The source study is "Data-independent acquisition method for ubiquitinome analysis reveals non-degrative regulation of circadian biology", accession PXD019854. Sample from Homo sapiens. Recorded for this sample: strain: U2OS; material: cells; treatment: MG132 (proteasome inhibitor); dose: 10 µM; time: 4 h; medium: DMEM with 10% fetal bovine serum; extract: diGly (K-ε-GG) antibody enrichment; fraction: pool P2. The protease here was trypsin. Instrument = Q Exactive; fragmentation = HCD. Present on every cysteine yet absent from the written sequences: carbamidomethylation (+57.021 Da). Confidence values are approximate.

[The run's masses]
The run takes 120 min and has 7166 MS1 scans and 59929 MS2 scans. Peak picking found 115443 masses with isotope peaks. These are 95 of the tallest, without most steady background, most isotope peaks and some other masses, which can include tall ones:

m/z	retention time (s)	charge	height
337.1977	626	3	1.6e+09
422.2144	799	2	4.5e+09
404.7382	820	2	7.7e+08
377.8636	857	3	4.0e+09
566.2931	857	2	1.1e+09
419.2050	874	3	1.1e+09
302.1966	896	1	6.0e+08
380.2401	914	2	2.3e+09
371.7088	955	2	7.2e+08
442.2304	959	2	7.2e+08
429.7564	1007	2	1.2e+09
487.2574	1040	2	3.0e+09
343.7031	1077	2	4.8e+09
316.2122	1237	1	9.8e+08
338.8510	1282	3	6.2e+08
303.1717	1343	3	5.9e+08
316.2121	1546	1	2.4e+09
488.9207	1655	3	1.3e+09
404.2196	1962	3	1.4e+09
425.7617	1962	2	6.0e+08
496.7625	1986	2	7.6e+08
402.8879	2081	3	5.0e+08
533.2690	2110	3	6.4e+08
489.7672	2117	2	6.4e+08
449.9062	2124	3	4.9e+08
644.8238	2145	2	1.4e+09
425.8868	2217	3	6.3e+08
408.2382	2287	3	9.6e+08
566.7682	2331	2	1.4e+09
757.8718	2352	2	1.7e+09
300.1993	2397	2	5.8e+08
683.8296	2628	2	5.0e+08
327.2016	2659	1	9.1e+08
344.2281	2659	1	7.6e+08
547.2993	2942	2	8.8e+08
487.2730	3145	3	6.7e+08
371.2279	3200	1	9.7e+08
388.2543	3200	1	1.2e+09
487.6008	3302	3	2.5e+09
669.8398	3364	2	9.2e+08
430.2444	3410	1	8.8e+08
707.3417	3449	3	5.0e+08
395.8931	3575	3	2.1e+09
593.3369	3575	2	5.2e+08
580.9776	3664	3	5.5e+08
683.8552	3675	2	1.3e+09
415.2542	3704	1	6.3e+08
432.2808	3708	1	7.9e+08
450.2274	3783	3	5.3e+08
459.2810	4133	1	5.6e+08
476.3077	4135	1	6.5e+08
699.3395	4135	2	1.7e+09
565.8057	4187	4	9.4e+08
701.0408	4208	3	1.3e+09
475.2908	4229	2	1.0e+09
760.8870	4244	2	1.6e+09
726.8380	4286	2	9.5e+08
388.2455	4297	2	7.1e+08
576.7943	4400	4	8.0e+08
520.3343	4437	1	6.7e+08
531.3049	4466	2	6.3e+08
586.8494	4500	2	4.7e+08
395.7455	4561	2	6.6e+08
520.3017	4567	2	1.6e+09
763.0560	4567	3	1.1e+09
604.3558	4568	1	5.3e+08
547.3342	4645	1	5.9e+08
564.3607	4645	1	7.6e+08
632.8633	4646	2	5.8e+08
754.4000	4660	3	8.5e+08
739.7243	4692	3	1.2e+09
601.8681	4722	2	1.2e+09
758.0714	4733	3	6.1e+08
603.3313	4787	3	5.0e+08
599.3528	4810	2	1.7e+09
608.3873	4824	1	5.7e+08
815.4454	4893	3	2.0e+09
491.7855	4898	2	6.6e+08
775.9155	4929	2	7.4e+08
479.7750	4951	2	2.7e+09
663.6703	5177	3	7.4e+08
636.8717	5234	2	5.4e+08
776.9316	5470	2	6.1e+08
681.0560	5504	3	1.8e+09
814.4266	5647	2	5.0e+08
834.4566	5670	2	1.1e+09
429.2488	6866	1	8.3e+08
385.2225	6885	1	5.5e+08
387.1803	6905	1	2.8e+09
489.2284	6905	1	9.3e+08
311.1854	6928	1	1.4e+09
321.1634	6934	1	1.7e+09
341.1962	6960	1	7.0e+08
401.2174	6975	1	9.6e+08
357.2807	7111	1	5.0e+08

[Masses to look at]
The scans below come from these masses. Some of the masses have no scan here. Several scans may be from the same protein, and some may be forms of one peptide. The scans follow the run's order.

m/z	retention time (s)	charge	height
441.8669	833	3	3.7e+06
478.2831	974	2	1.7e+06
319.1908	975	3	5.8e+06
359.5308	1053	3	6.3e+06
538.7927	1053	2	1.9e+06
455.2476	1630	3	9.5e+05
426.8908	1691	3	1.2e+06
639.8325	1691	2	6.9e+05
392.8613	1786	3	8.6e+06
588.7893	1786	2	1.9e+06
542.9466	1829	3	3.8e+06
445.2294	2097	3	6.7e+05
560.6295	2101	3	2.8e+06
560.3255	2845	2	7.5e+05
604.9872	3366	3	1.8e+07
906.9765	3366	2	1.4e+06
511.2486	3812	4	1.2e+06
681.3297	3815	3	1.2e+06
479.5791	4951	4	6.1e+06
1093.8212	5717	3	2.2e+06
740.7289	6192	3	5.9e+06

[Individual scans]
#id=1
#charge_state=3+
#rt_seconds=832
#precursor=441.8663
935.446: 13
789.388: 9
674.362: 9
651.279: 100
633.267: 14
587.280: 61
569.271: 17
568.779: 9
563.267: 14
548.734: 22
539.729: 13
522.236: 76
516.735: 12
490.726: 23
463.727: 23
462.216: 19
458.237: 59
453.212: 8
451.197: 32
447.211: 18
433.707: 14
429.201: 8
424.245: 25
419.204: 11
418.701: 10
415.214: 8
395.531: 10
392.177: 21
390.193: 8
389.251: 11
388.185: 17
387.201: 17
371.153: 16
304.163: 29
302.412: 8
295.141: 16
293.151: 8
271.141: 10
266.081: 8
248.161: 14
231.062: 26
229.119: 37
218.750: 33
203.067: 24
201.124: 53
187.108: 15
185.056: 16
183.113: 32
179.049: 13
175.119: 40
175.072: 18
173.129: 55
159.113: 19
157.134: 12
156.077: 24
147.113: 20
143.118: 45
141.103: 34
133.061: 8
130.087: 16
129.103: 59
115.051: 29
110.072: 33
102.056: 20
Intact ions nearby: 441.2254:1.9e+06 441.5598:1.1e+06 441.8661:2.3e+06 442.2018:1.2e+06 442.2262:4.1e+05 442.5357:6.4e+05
Fragment matches:
175.119  y1 +R
304.163  y2 +E
451.197  y3 +M[Oxidation]
522.236  y4 +A
651.279  y5 +E
447.211  y6 2+ +K[GG]
490.726  y7 2+ +S
229.119  b2 +ID
387.201  y3-CH4SO
458.237  y4-CH4SO
587.280  y5-CH4SO
633.267  y5-H2O
415.214  y6-CH4SO 2+
539.729  y8-NH3 2+
201.124  a2
102.056  imm(E)
ID: IDDSK[GG]EAM[Oxidation]ER, high, 99%
Protein: Transformer-2 protein homolog alpha (TRA2A, Q13595)

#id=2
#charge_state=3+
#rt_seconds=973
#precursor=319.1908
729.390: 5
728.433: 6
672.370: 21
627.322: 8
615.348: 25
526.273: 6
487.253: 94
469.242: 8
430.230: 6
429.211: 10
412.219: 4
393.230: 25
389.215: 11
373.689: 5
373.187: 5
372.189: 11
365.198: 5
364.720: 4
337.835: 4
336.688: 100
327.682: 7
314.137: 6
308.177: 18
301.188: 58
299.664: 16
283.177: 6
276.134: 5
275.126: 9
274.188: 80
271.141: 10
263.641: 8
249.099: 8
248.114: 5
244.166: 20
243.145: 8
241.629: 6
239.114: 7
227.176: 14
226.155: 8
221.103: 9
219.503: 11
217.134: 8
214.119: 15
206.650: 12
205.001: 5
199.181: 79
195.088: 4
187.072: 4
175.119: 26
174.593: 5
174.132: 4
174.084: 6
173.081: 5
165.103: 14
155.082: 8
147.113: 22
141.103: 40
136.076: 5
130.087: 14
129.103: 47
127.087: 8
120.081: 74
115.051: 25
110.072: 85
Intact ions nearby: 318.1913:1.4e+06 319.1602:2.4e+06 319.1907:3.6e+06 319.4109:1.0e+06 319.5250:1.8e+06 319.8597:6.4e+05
Fragment matches:
147.113  y1 +K
244.166  y2 +P
301.188  y3 +G
430.230  y4 +E
487.253  y5 +G
729.390  y6 +K[GG]
365.198  y6 2+
227.176  b2 +LL
129.103  y1-H2O
130.087  y1-NH3
283.177  y3-H2O
412.219  y4-H2O
469.242  y5-H2O
226.155  b3-H2O 2+
199.181  a2
429.211  K[GG]GE internal
ID: LLK[GG]GEGPK, high, 99%
Protein: Cellular retinoic acid-binding protein 2 (CRABP2, P29373)

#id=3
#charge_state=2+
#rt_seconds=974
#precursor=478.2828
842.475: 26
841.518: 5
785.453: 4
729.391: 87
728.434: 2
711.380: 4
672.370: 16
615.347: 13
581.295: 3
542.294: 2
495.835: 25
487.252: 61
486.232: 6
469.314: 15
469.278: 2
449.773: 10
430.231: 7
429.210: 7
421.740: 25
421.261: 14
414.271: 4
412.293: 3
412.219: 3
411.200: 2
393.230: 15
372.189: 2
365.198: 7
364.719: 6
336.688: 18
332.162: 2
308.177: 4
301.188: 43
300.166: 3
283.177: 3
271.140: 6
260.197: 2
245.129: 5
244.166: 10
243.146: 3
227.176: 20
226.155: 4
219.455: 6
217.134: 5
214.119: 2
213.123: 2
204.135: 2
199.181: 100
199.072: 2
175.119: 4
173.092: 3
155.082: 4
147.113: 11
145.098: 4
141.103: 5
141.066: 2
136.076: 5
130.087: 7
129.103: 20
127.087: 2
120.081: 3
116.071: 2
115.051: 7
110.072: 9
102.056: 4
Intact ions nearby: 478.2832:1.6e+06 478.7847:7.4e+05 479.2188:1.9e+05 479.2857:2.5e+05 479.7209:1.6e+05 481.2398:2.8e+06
Same neutral mass as scan 2, in a different charge state and at about the same time. The peaks in common include scan 2's b2, y1, y2, y3, y4, y5, y6 and y6 2+.
Fragment matches:
147.113  y1 +K
244.166  y2 +P
301.188  y3 +G
430.231  y4 +E
487.252  y5 +G
729.391  y6 +K[GG]
365.198  y6 2+
842.475  y7 +L
421.740  y7 2+
227.176  b2 +LL
469.314  b3 +K[GG]
129.103  y1-H2O
130.087  y1-NH3
226.155  y2-H2O
283.177  y3-H2O
412.219  y4-H2O
711.380  y6-H2O
199.181  a2
469.278  prec-H2O 2+
127.087  GP-CO internal
155.082  GP internal
300.166  K[GG]G internal
411.200  K[GG]GE-H2O internal
429.210  K[GG]GE internal
486.232  K[GG]GEG internal
542.294  LK[GG]GE internal
102.056  imm(E)
ID: LLK[GG]GEGPK, high, 99%
Protein: Cellular retinoic acid-binding protein 2 (CRABP2, P29373)

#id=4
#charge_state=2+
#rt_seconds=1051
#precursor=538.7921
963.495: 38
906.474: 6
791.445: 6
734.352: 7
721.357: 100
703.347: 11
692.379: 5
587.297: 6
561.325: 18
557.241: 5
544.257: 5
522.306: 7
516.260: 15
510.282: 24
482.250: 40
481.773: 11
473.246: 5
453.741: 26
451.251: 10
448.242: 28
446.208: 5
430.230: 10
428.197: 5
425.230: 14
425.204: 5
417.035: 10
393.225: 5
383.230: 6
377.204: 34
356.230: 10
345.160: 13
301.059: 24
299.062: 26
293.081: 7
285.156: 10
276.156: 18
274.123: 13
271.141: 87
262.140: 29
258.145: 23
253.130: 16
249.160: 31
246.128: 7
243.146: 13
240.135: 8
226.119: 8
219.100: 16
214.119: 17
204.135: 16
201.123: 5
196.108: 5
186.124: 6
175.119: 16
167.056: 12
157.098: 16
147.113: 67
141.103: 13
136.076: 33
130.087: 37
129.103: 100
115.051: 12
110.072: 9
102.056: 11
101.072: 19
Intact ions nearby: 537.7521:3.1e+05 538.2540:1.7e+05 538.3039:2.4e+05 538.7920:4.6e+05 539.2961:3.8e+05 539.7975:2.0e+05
Fragment matches:
147.113  y1 +K
276.156  y2 +E
377.204  y3 +T
448.242  y4 +A
561.325  y5 +L
721.357  y6 +C
963.495  y7 +K[GG]
482.250  y7 2+
356.230  b2 +IK[GG]
516.260  b3 +C
129.103  y1-H2O
130.087  y1-NH3
258.145  y2-H2O
430.230  y4-H2O
703.347  y6-H2O
473.246  y7-H2O 2+
345.160  CLA internal
446.208  CLAT internal
587.297  K[GG]CLA internal
102.056  imm(E)
ID: IK[GG]CLATEK, high, 99%
Protein: Ubiquitin carboxyl-terminal hydrolase 5 (USP5, P45974)

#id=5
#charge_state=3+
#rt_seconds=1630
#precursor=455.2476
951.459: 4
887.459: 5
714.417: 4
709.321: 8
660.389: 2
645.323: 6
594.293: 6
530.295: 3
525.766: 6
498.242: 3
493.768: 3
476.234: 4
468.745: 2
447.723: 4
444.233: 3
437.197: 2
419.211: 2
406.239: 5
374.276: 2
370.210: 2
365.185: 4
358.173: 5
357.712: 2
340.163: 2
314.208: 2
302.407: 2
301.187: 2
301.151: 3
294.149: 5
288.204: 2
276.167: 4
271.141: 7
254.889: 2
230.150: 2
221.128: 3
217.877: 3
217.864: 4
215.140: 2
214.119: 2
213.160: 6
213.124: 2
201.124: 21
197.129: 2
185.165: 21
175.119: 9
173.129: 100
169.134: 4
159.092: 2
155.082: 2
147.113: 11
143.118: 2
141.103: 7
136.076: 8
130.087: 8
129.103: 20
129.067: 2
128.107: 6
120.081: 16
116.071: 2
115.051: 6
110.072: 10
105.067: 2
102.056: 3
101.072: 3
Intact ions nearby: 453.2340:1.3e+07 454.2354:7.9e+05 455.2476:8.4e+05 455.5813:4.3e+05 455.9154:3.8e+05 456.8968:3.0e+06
Fragment matches:
147.113  y1 +K
294.149  y2 +M[Oxidation]
365.185  y3 +A
594.293  y5 +TQ
709.321  y6 +D
951.459  y7 +K[GG]
476.234  y7 2+
525.766  y8 2+ +V
201.124  b2 +SI
314.208  b3 +L
129.103  y1-H2O
130.087  y1-NH3
230.150  y2-CH4SO
301.187  y3-CH4SO
530.295  y5-CH4SO
645.323  y6-CH4SO
887.459  y7-CH4SO
444.233  y7-CH4SO 2+
493.768  y8-CH4SO 2+
173.129  a2
185.165  LV-CO internal
213.160  LV internal
301.151  TQA internal
358.173  K[GG]D internal
101.072  imm(Q)
ID: SILVK[GG]DTQAM[Oxidation]K, high, 99%
Protein: Pyruvate carboxylase, mitochondrial (PC, P11498)

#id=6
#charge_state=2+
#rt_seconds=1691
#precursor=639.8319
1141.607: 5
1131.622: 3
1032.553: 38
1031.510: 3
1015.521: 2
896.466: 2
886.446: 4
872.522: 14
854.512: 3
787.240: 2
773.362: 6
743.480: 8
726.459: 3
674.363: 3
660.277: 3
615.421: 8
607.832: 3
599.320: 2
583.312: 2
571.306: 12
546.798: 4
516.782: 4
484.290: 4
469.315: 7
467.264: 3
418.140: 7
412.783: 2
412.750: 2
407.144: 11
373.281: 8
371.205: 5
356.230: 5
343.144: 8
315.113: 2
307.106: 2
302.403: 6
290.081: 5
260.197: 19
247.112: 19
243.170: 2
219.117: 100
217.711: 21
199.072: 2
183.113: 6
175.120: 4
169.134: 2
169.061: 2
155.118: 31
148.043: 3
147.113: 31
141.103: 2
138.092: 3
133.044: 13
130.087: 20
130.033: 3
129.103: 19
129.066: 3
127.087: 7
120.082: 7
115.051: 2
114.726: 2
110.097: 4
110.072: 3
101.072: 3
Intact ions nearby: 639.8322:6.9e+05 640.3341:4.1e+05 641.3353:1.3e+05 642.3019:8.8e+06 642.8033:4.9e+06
Fragment matches:
147.113  y1 +K
260.197  y2 +L
373.281  y3 +L
615.421  y4 +K[GG]
743.480  y5 +Q
872.522  y6 +E
1032.553  y7 +C
516.782  y7 2+
1131.622  y8 +V
247.112  b2 +M[Oxidation]V
407.144  b3 +C
129.103  y1-H2O
130.087  y1-NH3
243.170  y2-NH3
726.459  y5-NH3
854.512  y6-H2O
1015.521  y7-NH3
183.113  b2-CH4SO
343.144  b3-CH4SO
219.117  a2
607.832  prec-CH4SO 2+
290.081  CE internal
356.230  K[GG]L internal
371.205  QK[GG] internal
418.140  CEQ internal
469.315  K[GG]LL internal
484.290  QK[GG]L internal
660.277  CEQK[GG] internal
101.072  imm(Q)
133.044  imm(C(cam))
ID: M[Oxidation]VCEQK[GG]LLK, high, 99%
Protein: Cellular retinoic acid-binding protein 2 (CRABP2, P29373)

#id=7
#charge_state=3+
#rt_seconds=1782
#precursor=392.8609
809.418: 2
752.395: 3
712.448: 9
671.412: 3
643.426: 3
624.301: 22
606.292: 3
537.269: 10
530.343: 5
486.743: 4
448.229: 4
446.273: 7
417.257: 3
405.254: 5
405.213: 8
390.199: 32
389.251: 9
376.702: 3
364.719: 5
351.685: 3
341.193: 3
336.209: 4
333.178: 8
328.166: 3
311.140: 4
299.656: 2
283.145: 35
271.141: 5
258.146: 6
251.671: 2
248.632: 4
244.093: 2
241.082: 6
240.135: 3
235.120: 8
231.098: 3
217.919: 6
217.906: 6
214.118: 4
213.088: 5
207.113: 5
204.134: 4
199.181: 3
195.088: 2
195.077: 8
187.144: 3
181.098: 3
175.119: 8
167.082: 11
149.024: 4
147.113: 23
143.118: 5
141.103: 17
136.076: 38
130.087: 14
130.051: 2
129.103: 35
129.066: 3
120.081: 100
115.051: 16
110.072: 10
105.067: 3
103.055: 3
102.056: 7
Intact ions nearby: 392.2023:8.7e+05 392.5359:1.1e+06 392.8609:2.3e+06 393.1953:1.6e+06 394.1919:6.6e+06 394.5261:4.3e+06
Fragment matches:
147.113  y1 +K
333.178  y3 +GE
390.199  y4 +G
537.269  y5 +F
624.301  y6 +S
311.140  b2 +FY
129.103  y1-H2O
130.087  y1-NH3
258.146  y2-H2O
606.292  y6-H2O
283.145  a2
115.051  GG internal
244.093  GGE internal
102.056  imm(E)
120.081  imm(F)
136.076  imm(Y)
ID: FYK[GG]SFGGEK, high, 99%
Protein: Transmembrane 9 superfamily member 2 (TM9SF2, Q99805)

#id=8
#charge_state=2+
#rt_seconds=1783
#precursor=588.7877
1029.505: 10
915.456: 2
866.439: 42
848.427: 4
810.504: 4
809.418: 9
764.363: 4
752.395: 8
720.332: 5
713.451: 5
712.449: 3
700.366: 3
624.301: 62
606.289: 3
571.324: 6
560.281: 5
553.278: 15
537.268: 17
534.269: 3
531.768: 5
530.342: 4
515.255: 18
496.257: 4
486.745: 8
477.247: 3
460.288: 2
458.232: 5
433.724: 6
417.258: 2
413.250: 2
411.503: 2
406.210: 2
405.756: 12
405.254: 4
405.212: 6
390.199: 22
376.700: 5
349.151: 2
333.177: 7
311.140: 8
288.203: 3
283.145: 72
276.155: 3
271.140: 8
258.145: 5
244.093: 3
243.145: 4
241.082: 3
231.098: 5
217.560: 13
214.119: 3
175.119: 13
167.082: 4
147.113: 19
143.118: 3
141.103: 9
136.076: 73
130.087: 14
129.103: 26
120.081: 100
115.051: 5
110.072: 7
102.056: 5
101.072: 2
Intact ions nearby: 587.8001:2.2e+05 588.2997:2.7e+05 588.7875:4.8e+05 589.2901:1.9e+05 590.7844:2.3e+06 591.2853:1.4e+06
Same neutral mass as scan 7, at another charge and at about the same time. Shared peaks include scan 7's b2, y1, y3, y4, y5 and y6.
Fragment matches:
147.113  y1 +K
276.155  y2 +E
333.177  y3 +G
390.199  y4 +G
537.268  y5 +F
624.301  y6 +S
866.439  y7 +K[GG]
433.724  y7 2+
1029.505  y8 +Y
515.255  y8 2+
311.140  b2 +FY
553.278  b3 +K[GG]
129.103  y1-H2O
130.087  y1-NH3
258.145  y2-H2O
606.289  y6-H2O
848.427  y7-H2O
283.145  a2
115.051  GG internal
244.093  GGE internal
349.151  SFGG internal
406.210  YK[GG] internal
477.247  K[GG]SF internal
534.269  K[GG]SFG internal
102.056  imm(E)
120.081  imm(F)
136.076  imm(Y)
ID: FYK[GG]SFGGEK, high, 99%
Protein: Transmembrane 9 superfamily member 2 (TM9SF2, Q99805)

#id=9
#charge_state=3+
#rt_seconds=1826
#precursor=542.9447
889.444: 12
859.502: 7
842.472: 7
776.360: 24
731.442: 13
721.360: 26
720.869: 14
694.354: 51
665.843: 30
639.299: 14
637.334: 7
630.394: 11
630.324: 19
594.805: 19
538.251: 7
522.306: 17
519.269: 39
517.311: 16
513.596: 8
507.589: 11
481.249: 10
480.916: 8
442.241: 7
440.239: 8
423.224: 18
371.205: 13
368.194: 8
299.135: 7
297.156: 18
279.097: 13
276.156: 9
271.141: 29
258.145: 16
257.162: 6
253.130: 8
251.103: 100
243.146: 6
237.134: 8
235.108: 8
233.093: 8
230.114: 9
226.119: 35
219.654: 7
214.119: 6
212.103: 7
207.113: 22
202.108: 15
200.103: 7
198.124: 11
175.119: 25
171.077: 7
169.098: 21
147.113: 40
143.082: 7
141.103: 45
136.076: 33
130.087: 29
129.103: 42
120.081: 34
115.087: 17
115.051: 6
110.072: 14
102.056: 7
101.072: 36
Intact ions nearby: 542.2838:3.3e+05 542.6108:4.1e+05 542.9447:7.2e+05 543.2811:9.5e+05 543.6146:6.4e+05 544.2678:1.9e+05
Fragment matches:
147.113  y1 +K
276.156  y2 +E
423.224  y3 +F
538.251  y4 +D
639.299  y5 +T
776.360  y6 +H
889.444  y7 +I
594.805  y9 2+ +GK[GG]
630.324  y10 2+ +A
665.843  y11 2+ +A
519.269  y13 3+ +PQ
169.098  b2 +AP
297.156  b3 +Q
368.194  b4 +A
129.103  y1-H2O
130.087  y1-NH3
258.145  y2-H2O
720.869  y12-H2O 2+
721.360  b7-NH3
141.103  a2
200.103  AAG internal
271.141  QAA internal
371.205  AGK[GG] internal
442.241  AAGK[GG] internal
101.072  imm(Q)
102.056  imm(E)
110.072  imm(H)
120.081  imm(F)
ID: APQAAGK[GG]IHTDFEK, high, 99%
Protein: Obg-like ATPase 1 (OLA1, Q9NTK5)

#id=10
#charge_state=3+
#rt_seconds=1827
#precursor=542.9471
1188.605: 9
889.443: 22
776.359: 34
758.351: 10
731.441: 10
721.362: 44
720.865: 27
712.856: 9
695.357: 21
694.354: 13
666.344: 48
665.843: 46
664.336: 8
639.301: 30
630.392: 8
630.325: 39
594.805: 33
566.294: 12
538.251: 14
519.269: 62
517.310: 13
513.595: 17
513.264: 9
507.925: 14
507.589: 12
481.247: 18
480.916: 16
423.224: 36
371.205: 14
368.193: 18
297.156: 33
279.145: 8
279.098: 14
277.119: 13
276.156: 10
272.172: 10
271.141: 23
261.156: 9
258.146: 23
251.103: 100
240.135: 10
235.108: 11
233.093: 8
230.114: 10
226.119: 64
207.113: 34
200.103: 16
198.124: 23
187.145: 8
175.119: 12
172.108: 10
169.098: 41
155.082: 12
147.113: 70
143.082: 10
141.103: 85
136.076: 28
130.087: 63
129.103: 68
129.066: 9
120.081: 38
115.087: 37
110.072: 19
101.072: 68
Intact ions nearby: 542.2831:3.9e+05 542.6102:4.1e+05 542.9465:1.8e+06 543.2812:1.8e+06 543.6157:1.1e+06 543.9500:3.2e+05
The same precursor as scan 9 and at about the same time. The peaks in common include that scan's y4, y5, y6, y7, y9 2+, y10 2+, y11 2+ and y13 3+.
Fragment matches:
147.113  y1 +K
276.156  y2 +E
423.224  y3 +F
538.251  y4 +D
639.301  y5 +T
776.359  y6 +H
889.443  y7 +I
566.294  y8 2+ +K[GG]
1188.605  y9 +G
594.805  y9 2+
630.325  y10 2+ +A
665.843  y11 2+ +A
519.269  y13 3+ +PQ
169.098  b2 +AP
297.156  b3 +Q
368.193  b4 +A
129.103  y1-H2O
130.087  y1-NH3
258.146  y2-H2O
758.351  y6-H2O
720.865  y12-H2O 2+
279.145  b3-H2O
721.362  b7-NH3
141.103  a2
115.087  AA-CO internal
129.066  AG internal
143.082  AA internal
172.108  QA-CO internal
198.124  PQ-CO internal
200.103  QA internal
226.119  PQ internal
271.141  QAA internal
277.119  FE internal
371.205  AGK[GG] internal
101.072  imm(Q)
110.072  imm(H)
120.081  imm(F)
666.344  y11 2+ isotope
ID: APQAAGK[GG]IHTDFEK, high, 99%
Protein: Obg-like ATPase 1 (OLA1, Q9NTK5)

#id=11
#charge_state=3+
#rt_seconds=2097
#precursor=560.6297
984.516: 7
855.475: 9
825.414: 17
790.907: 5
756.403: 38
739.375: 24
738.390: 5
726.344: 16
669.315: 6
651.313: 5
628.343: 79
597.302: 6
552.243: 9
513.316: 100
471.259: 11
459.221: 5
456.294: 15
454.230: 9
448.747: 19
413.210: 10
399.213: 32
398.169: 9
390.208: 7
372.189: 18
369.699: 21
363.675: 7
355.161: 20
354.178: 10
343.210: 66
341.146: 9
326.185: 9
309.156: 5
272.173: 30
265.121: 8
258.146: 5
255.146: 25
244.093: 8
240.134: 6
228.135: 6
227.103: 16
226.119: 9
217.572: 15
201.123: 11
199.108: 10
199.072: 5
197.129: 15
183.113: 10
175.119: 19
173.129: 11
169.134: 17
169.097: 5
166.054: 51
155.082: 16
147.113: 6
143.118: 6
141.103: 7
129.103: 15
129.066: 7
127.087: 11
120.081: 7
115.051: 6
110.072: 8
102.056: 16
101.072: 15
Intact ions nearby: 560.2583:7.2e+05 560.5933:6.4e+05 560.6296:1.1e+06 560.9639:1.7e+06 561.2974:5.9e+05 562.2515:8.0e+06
Fragment matches:
175.119  y1 +R
272.173  y2 +P
343.210  y3 +A
456.294  y4 +I
513.316  y5 +G
628.343  y6 +D
756.403  y7 +Q
855.475  y8 +V
984.516  y9 +E
790.907  y13 2+
197.129  b2 +VP
454.230  b4 +EQ
825.414  b6 +K[GG]E
413.210  b6 2+
255.146  y2-NH3
326.185  y3-NH3
738.390  y7-H2O
739.375  y7-NH3
369.699  y7-H2O 2+
169.134  a2
141.103  AP-CO internal
169.097  AP internal
199.108  PE-CO internal
227.103  PE internal
228.135  VQ internal
244.093  QD internal
354.178  K[GG]E-H2O internal
355.161  PEQ internal
372.189  K[GG]E internal
471.259  K[GG]EV internal
597.302  PEQK[GG] internal
726.344  PEQK[GG]E internal
101.072  imm(Q)
102.056  imm(E)
ID: VPEQK[GG]EVQDGIAPR, high, 99%
Protein: Ubiquitin carboxyl-terminal hydrolase 5 (USP5, P45974)

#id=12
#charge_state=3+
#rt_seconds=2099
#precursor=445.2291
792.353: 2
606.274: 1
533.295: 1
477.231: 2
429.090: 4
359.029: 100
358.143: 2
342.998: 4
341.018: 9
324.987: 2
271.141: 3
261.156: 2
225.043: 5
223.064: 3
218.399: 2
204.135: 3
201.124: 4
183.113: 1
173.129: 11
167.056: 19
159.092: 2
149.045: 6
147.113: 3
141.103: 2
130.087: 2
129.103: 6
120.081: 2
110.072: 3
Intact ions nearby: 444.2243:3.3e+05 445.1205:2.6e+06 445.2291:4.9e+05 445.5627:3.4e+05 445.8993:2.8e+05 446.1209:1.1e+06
Fragment matches:
147.113  y1 +K
261.156  y2 +N
477.231  y4 +SE
606.274  y5 +E
792.353  y6 +W
201.124  b2 +SL
129.103  y1-H2O
130.087  y1-NH3
183.113  b2-H2O
173.129  a2
159.092  imm(W)
ID: SLVK[GG]WESENK, fairly high, 90%
Protein: Cellular retinoic acid-binding protein 2 (CRABP2, P29373)

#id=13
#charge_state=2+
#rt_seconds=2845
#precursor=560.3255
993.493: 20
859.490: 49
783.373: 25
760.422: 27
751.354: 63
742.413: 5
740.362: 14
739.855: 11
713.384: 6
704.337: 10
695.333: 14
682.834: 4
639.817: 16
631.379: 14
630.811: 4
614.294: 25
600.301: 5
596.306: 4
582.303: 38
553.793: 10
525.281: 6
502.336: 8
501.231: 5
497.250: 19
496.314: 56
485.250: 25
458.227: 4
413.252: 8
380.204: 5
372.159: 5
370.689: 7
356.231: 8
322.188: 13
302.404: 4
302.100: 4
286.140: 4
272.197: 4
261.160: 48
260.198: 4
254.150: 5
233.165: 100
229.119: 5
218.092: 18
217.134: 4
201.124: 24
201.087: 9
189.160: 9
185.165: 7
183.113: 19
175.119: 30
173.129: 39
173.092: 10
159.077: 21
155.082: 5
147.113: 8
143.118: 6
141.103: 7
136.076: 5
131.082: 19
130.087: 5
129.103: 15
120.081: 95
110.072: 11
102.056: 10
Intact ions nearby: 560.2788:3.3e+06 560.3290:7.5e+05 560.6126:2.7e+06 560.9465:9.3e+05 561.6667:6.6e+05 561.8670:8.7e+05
Fragment matches:
147.113  y1 +K
260.198  y2 +I
502.336  y3 +K[GG]
631.379  y4 +E
760.422  y5 +E
859.490  y6 +V
261.160  b2 +FL
129.103  y1-H2O
130.087  y1-NH3
742.413  y5-H2O
600.301  b5-H2O
233.165  a2
501.231  EEK[GG] internal
102.056  imm(E)
120.081  imm(F)
ID: FLVEEK[GG]IK, high, 99%
Protein: Ubiquitin carboxyl-terminal hydrolase 5 (USP5, P45974)

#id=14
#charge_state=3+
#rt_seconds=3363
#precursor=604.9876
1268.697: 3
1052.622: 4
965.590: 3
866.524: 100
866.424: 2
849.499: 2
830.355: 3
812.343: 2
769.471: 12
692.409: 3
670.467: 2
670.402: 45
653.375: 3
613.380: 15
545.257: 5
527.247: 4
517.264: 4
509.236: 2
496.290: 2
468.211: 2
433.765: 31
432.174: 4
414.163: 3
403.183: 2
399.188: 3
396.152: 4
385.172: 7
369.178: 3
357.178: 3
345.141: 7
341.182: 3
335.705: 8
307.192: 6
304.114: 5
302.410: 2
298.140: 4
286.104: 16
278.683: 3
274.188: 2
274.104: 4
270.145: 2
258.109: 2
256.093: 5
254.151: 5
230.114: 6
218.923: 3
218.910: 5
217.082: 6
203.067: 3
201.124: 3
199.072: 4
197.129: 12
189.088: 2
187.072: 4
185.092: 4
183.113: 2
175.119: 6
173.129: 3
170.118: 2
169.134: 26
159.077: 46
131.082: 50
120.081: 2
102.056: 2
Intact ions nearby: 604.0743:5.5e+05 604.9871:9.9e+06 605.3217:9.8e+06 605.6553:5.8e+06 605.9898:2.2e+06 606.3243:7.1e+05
Fragment matches:
175.119  y1 +R
274.188  y2 +V
613.380  y4 +PK[GG]
307.192  y4 2+
670.402  y5 +G
335.705  y5 2+
769.471  y6 +V
866.524  y7 +P
433.765  y7 2+
965.590  y8 +V
1052.622  y9 +S
1268.697  y11 +SE
159.077  b2 +SA
230.114  b3 +A
345.141  b4 +D
432.174  b5 +S
545.257  b6 +I
653.375  y5-NH3
849.499  y7-NH3
414.163  b5-H2O
527.247  b6-H2O
830.355  b9-H2O
131.082  a2
517.264  a6
169.134  VP-CO internal
173.129  SI-CO internal
183.113  SI-H2O internal
187.072  AD internal
189.088  SE-CO internal
197.129  VP internal
199.072  SE-H2O internal
201.124  SI internal
203.067  DS internal
217.082  SE internal
254.151  PVG internal
256.093  ADS-H2O internal
258.109  AAD internal
274.104  ADS internal
286.104  SES-H2O internal
304.114  SES internal
403.183  DSIS internal
496.290  VGPK[GG] internal
692.409  PVGPK[GG]V internal
102.056  imm(E)
ID: SAADSISESVPVGPK[GG]VR, high, 99%
Protein: Ubiquitin carboxyl-terminal hydrolase 5 (USP5, P45974)

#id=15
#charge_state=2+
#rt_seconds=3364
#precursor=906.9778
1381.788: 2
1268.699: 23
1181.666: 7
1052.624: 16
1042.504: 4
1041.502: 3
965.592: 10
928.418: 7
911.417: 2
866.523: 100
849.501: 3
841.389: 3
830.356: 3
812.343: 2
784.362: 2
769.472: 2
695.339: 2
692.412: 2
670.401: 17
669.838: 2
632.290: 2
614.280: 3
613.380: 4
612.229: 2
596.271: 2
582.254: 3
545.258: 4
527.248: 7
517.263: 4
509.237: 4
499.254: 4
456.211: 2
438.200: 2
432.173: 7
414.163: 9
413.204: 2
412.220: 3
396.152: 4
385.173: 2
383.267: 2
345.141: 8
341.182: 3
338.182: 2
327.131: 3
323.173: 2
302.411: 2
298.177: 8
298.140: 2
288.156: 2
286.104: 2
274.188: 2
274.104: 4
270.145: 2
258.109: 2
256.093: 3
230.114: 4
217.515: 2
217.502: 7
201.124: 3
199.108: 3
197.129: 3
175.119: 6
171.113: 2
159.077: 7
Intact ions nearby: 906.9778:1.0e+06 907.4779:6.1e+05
The same neutral mass as scan 14, at another charge and at about the same time. The peaks in common include scan 14's y2, y4, y5, y6, y7, y8, y9 and y11.
Fragment matches:
175.119  y1 +R
274.188  y2 +V
613.380  y4 +PK[GG]
670.401  y5 +G
769.472  y6 +V
866.523  y7 +P
965.592  y8 +V
1052.624  y9 +S
1181.666  y10 +E
1268.699  y11 +S
1381.788  y12 +I
159.077  b2 +SA
230.114  b3 +A
345.141  b4 +D
432.173  b5 +S
545.258  b6 +I
632.290  b7 +S
849.501  y7-NH3
327.131  b4-H2O
414.163  b5-H2O
527.248  b6-H2O
614.280  b7-H2O
830.356  b9-H2O
517.263  a6
197.129  VP internal
201.124  SI internal
256.093  ADS-H2O internal
258.109  AAD internal
270.145  SIS-H2O internal
274.104  ADS internal
288.156  SIS internal
413.204  ESVP internal
692.412  PVGPK[GG]V internal
ID: SAADSISESVPVGPK[GG]VR, high, 99%
Protein: Ubiquitin carboxyl-terminal hydrolase 5 (USP5, P45974)

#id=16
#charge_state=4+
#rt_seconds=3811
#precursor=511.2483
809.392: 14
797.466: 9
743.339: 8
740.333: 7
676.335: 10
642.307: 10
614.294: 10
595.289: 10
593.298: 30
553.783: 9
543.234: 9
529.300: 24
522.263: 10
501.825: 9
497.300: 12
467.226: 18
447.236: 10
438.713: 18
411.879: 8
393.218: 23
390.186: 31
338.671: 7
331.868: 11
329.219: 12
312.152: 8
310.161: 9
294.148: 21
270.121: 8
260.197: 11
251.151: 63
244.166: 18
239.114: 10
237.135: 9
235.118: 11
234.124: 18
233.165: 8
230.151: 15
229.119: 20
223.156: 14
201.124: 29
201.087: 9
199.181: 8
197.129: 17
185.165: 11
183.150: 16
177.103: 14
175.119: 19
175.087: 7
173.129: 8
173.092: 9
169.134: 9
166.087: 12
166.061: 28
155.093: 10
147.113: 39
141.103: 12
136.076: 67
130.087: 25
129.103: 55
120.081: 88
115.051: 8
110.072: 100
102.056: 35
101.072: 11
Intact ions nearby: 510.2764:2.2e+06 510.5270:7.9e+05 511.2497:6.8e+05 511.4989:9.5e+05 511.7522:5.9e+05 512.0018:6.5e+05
Fragment matches:
147.113  y1 +K
294.148  y2 +M[Oxidation]
393.218  y3 +V
522.263  y4 +E
593.298  y5 +A
740.333  y6 +M[Oxidation]
251.151  b2 +IH
467.226  b4 +TD
614.294  b5 +F
743.339  b6 +E
595.289  b9 2+ +K[GG]GF
129.103  y1-H2O
130.087  y1-NH3
230.151  y2-CH4SO
329.219  y3-CH4SO
529.300  y5-CH4SO
676.335  y6-CH4SO
223.156  a2
447.236  K[GG]GF internal
102.056  imm(E)
110.072  imm(H)
120.081  imm(F)
ID: IHTDFEK[GG]GFIM[Oxidation]AEVM[Oxidation]K, high, 99%
Protein: Obg-like ATPase 1 (OLA1, Q9NTK5)

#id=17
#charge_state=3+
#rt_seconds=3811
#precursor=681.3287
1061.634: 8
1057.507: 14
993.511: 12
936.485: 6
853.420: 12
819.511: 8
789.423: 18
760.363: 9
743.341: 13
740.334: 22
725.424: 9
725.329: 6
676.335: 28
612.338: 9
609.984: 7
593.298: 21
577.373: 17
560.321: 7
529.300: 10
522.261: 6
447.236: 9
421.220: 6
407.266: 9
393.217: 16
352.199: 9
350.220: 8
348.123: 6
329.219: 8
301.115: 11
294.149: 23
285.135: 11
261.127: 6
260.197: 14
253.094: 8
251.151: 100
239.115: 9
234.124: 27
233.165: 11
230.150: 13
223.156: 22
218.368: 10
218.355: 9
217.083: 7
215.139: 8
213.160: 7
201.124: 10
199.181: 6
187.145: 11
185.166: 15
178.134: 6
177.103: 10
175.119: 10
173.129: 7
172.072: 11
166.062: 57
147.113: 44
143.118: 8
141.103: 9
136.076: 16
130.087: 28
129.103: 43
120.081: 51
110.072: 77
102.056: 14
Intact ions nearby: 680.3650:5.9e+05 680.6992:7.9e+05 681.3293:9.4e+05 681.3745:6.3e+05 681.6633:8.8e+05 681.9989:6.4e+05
Same neutral mass as scan 16, in a different charge state and at about the same time. Shared peaks include scan 16's b2, b6, y1, y2, y3, y4, y5 and y6.
Fragment matches:
147.113  y1 +K
294.149  y2 +M[Oxidation]
393.217  y3 +V
522.261  y4 +E
593.298  y5 +A
740.334  y6 +M[Oxidation]
853.420  y7 +I
1057.507  y9 +GF
251.151  b2 +IH
352.199  b3 +T
743.341  b6 +DFE
129.103  y1-H2O
130.087  y1-NH3
230.150  y2-CH4SO
329.219  y3-CH4SO
529.300  y5-CH4SO
676.335  y6-CH4SO
789.423  y7-CH4SO
936.485  y8-CH4SO
993.511  y9-CH4SO
725.329  b6-H2O
223.156  a2
217.083  TD internal
239.115  HT internal
261.127  IM[Oxidation] internal
348.123  M[Oxidation]AE internal
447.236  K[GG]GF internal
560.321  K[GG]GFI internal
102.056  imm(E)
110.072  imm(H)
120.081  imm(F)
ID: IHTDFEK[GG]GFIM[Oxidation]AEVM[Oxidation]K, high, 99%
Protein: Obg-like ATPase 1 (OLA1, Q9NTK5)

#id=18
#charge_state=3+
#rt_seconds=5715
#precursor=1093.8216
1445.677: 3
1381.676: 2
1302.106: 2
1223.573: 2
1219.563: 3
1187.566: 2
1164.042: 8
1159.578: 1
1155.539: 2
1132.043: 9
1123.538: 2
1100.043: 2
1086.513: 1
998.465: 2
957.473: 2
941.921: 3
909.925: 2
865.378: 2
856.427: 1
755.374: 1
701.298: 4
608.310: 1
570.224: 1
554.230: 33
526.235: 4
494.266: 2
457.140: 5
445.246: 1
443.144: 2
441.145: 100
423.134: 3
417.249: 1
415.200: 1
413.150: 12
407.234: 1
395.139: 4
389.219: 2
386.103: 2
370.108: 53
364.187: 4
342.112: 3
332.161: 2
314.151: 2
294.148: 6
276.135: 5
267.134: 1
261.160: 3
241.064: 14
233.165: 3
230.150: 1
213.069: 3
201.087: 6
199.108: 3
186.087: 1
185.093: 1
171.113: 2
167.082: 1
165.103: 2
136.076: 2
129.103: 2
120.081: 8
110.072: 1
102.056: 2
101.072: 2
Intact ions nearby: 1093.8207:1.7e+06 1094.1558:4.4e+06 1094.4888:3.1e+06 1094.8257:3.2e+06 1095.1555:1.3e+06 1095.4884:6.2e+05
Fragment matches: no ion series assigned
ID: unassigned

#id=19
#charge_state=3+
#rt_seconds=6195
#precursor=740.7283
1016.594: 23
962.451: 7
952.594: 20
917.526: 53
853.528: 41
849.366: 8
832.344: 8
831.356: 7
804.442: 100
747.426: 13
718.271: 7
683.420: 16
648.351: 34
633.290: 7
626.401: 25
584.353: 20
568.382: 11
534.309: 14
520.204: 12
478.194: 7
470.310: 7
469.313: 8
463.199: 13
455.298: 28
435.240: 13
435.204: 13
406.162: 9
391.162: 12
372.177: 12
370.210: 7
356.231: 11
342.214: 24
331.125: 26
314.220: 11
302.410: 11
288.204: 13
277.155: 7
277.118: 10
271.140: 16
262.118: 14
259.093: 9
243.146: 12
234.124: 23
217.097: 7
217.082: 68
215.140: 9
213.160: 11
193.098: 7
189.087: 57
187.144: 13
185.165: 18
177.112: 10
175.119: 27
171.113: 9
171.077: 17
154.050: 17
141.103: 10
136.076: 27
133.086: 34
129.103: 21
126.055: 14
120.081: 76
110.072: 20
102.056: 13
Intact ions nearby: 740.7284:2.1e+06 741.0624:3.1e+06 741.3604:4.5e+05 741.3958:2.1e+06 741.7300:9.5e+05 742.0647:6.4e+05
Fragment matches:
175.119  y1 +R
288.204  y2 +L
435.240  y3 +M[Oxidation]
534.309  y4 +V
648.351  y5 +N
747.426  y6 +V
804.442  y7 +G
917.526  y8 +L
1016.594  y9 +V
217.082  b2 +SE
331.125  b3 +N
478.194  b4 +F
849.366  b7 +EEL
962.451  b8 +L
470.310  y4-CH4SO
584.353  y5-CH4SO
683.420  y6-CH4SO
853.528  y8-CH4SO
952.594  y9-CH4SO
718.271  b6-H2O
831.356  b7-H2O
832.344  b7-NH3
189.087  a2
171.113  LG internal
185.165  VL-CO internal
213.160  VL internal
234.124  NF-CO internal
259.093  EE internal
262.118  NF internal
271.140  GVN internal
277.118  FE internal
314.220  K[GG]V-CO internal
342.214  K[GG]V internal
356.231  LK[GG] internal
370.210  GVNV internal
372.177  EEL internal
391.162  ENF internal
406.162  FEE internal
455.298  LK[GG]V internal
469.313  LLK[GG] internal
520.204  ENFE internal
568.382  LLK[GG]V internal
102.056  imm(E)
120.081  imm(F)
ID: SENFEELLK[GG]VLGVNVM[Oxidation]LR, high, 99%
Protein: Cellular retinoic acid-binding protein 2 (CRABP2, P29373)

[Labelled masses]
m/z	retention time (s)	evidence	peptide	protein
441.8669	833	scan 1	IDDSK[GG]EAM[Oxidation]ER	TRA2A
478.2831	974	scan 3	LLK[GG]GEGPK	CRABP2
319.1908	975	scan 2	LLK[GG]GEGPK	CRABP2
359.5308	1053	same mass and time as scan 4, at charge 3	IK[GG]CLATEK	USP5
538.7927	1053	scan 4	IK[GG]CLATEK	USP5
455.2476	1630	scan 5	SILVK[GG]DTQAM[Oxidation]K	PC
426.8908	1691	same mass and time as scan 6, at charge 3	M[Oxidation]VCEQK[GG]LLK	CRABP2
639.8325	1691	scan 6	M[Oxidation]VCEQK[GG]LLK	CRABP2
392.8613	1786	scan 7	FYK[GG]SFGGEK	TM9SF2
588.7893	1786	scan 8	FYK[GG]SFGGEK	TM9SF2
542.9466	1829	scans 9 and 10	APQAAGK[GG]IHTDFEK	OLA1
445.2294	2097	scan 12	SLVK[GG]WESENK	CRABP2
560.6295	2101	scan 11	VPEQK[GG]EVQDGIAPR	USP5
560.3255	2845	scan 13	FLVEEK[GG]IK	USP5
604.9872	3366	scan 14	SAADSISESVPVGPK[GG]VR	USP5
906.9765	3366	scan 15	SAADSISESVPVGPK[GG]VR	USP5
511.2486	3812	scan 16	IHTDFEK[GG]GFIM[Oxidation]AEVM[Oxidation]K	OLA1
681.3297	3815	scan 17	IHTDFEK[GG]GFIM[Oxidation]AEVM[Oxidation]K	OLA1
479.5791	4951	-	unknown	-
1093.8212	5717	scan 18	unknown	-
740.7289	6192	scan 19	SENFEELLK[GG]VLGVNVM[Oxidation]LR	CRABP2

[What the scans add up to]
- Scans 2, 3, 6, 12 and 19: 4 peptides of Cellular retinoic acid-binding protein 2 (CRABP2, P29373). These scans cover residues 13-30 and 84-107 of its 138 residues.
- Scans 4, 11, 13, 14 and 15: 4 peptides of Ubiquitin carboxyl-terminal hydrolase 5 (USP5, P45974). These scans cover residues 402-415, 463-476 and 779-795 of its 858 residues.
- Scans 9, 10, 16 and 17: 2 peptides of Obg-like ATPase 1 (OLA1, Q9NTK5). These scans cover residues 327-349 of its 396 residues.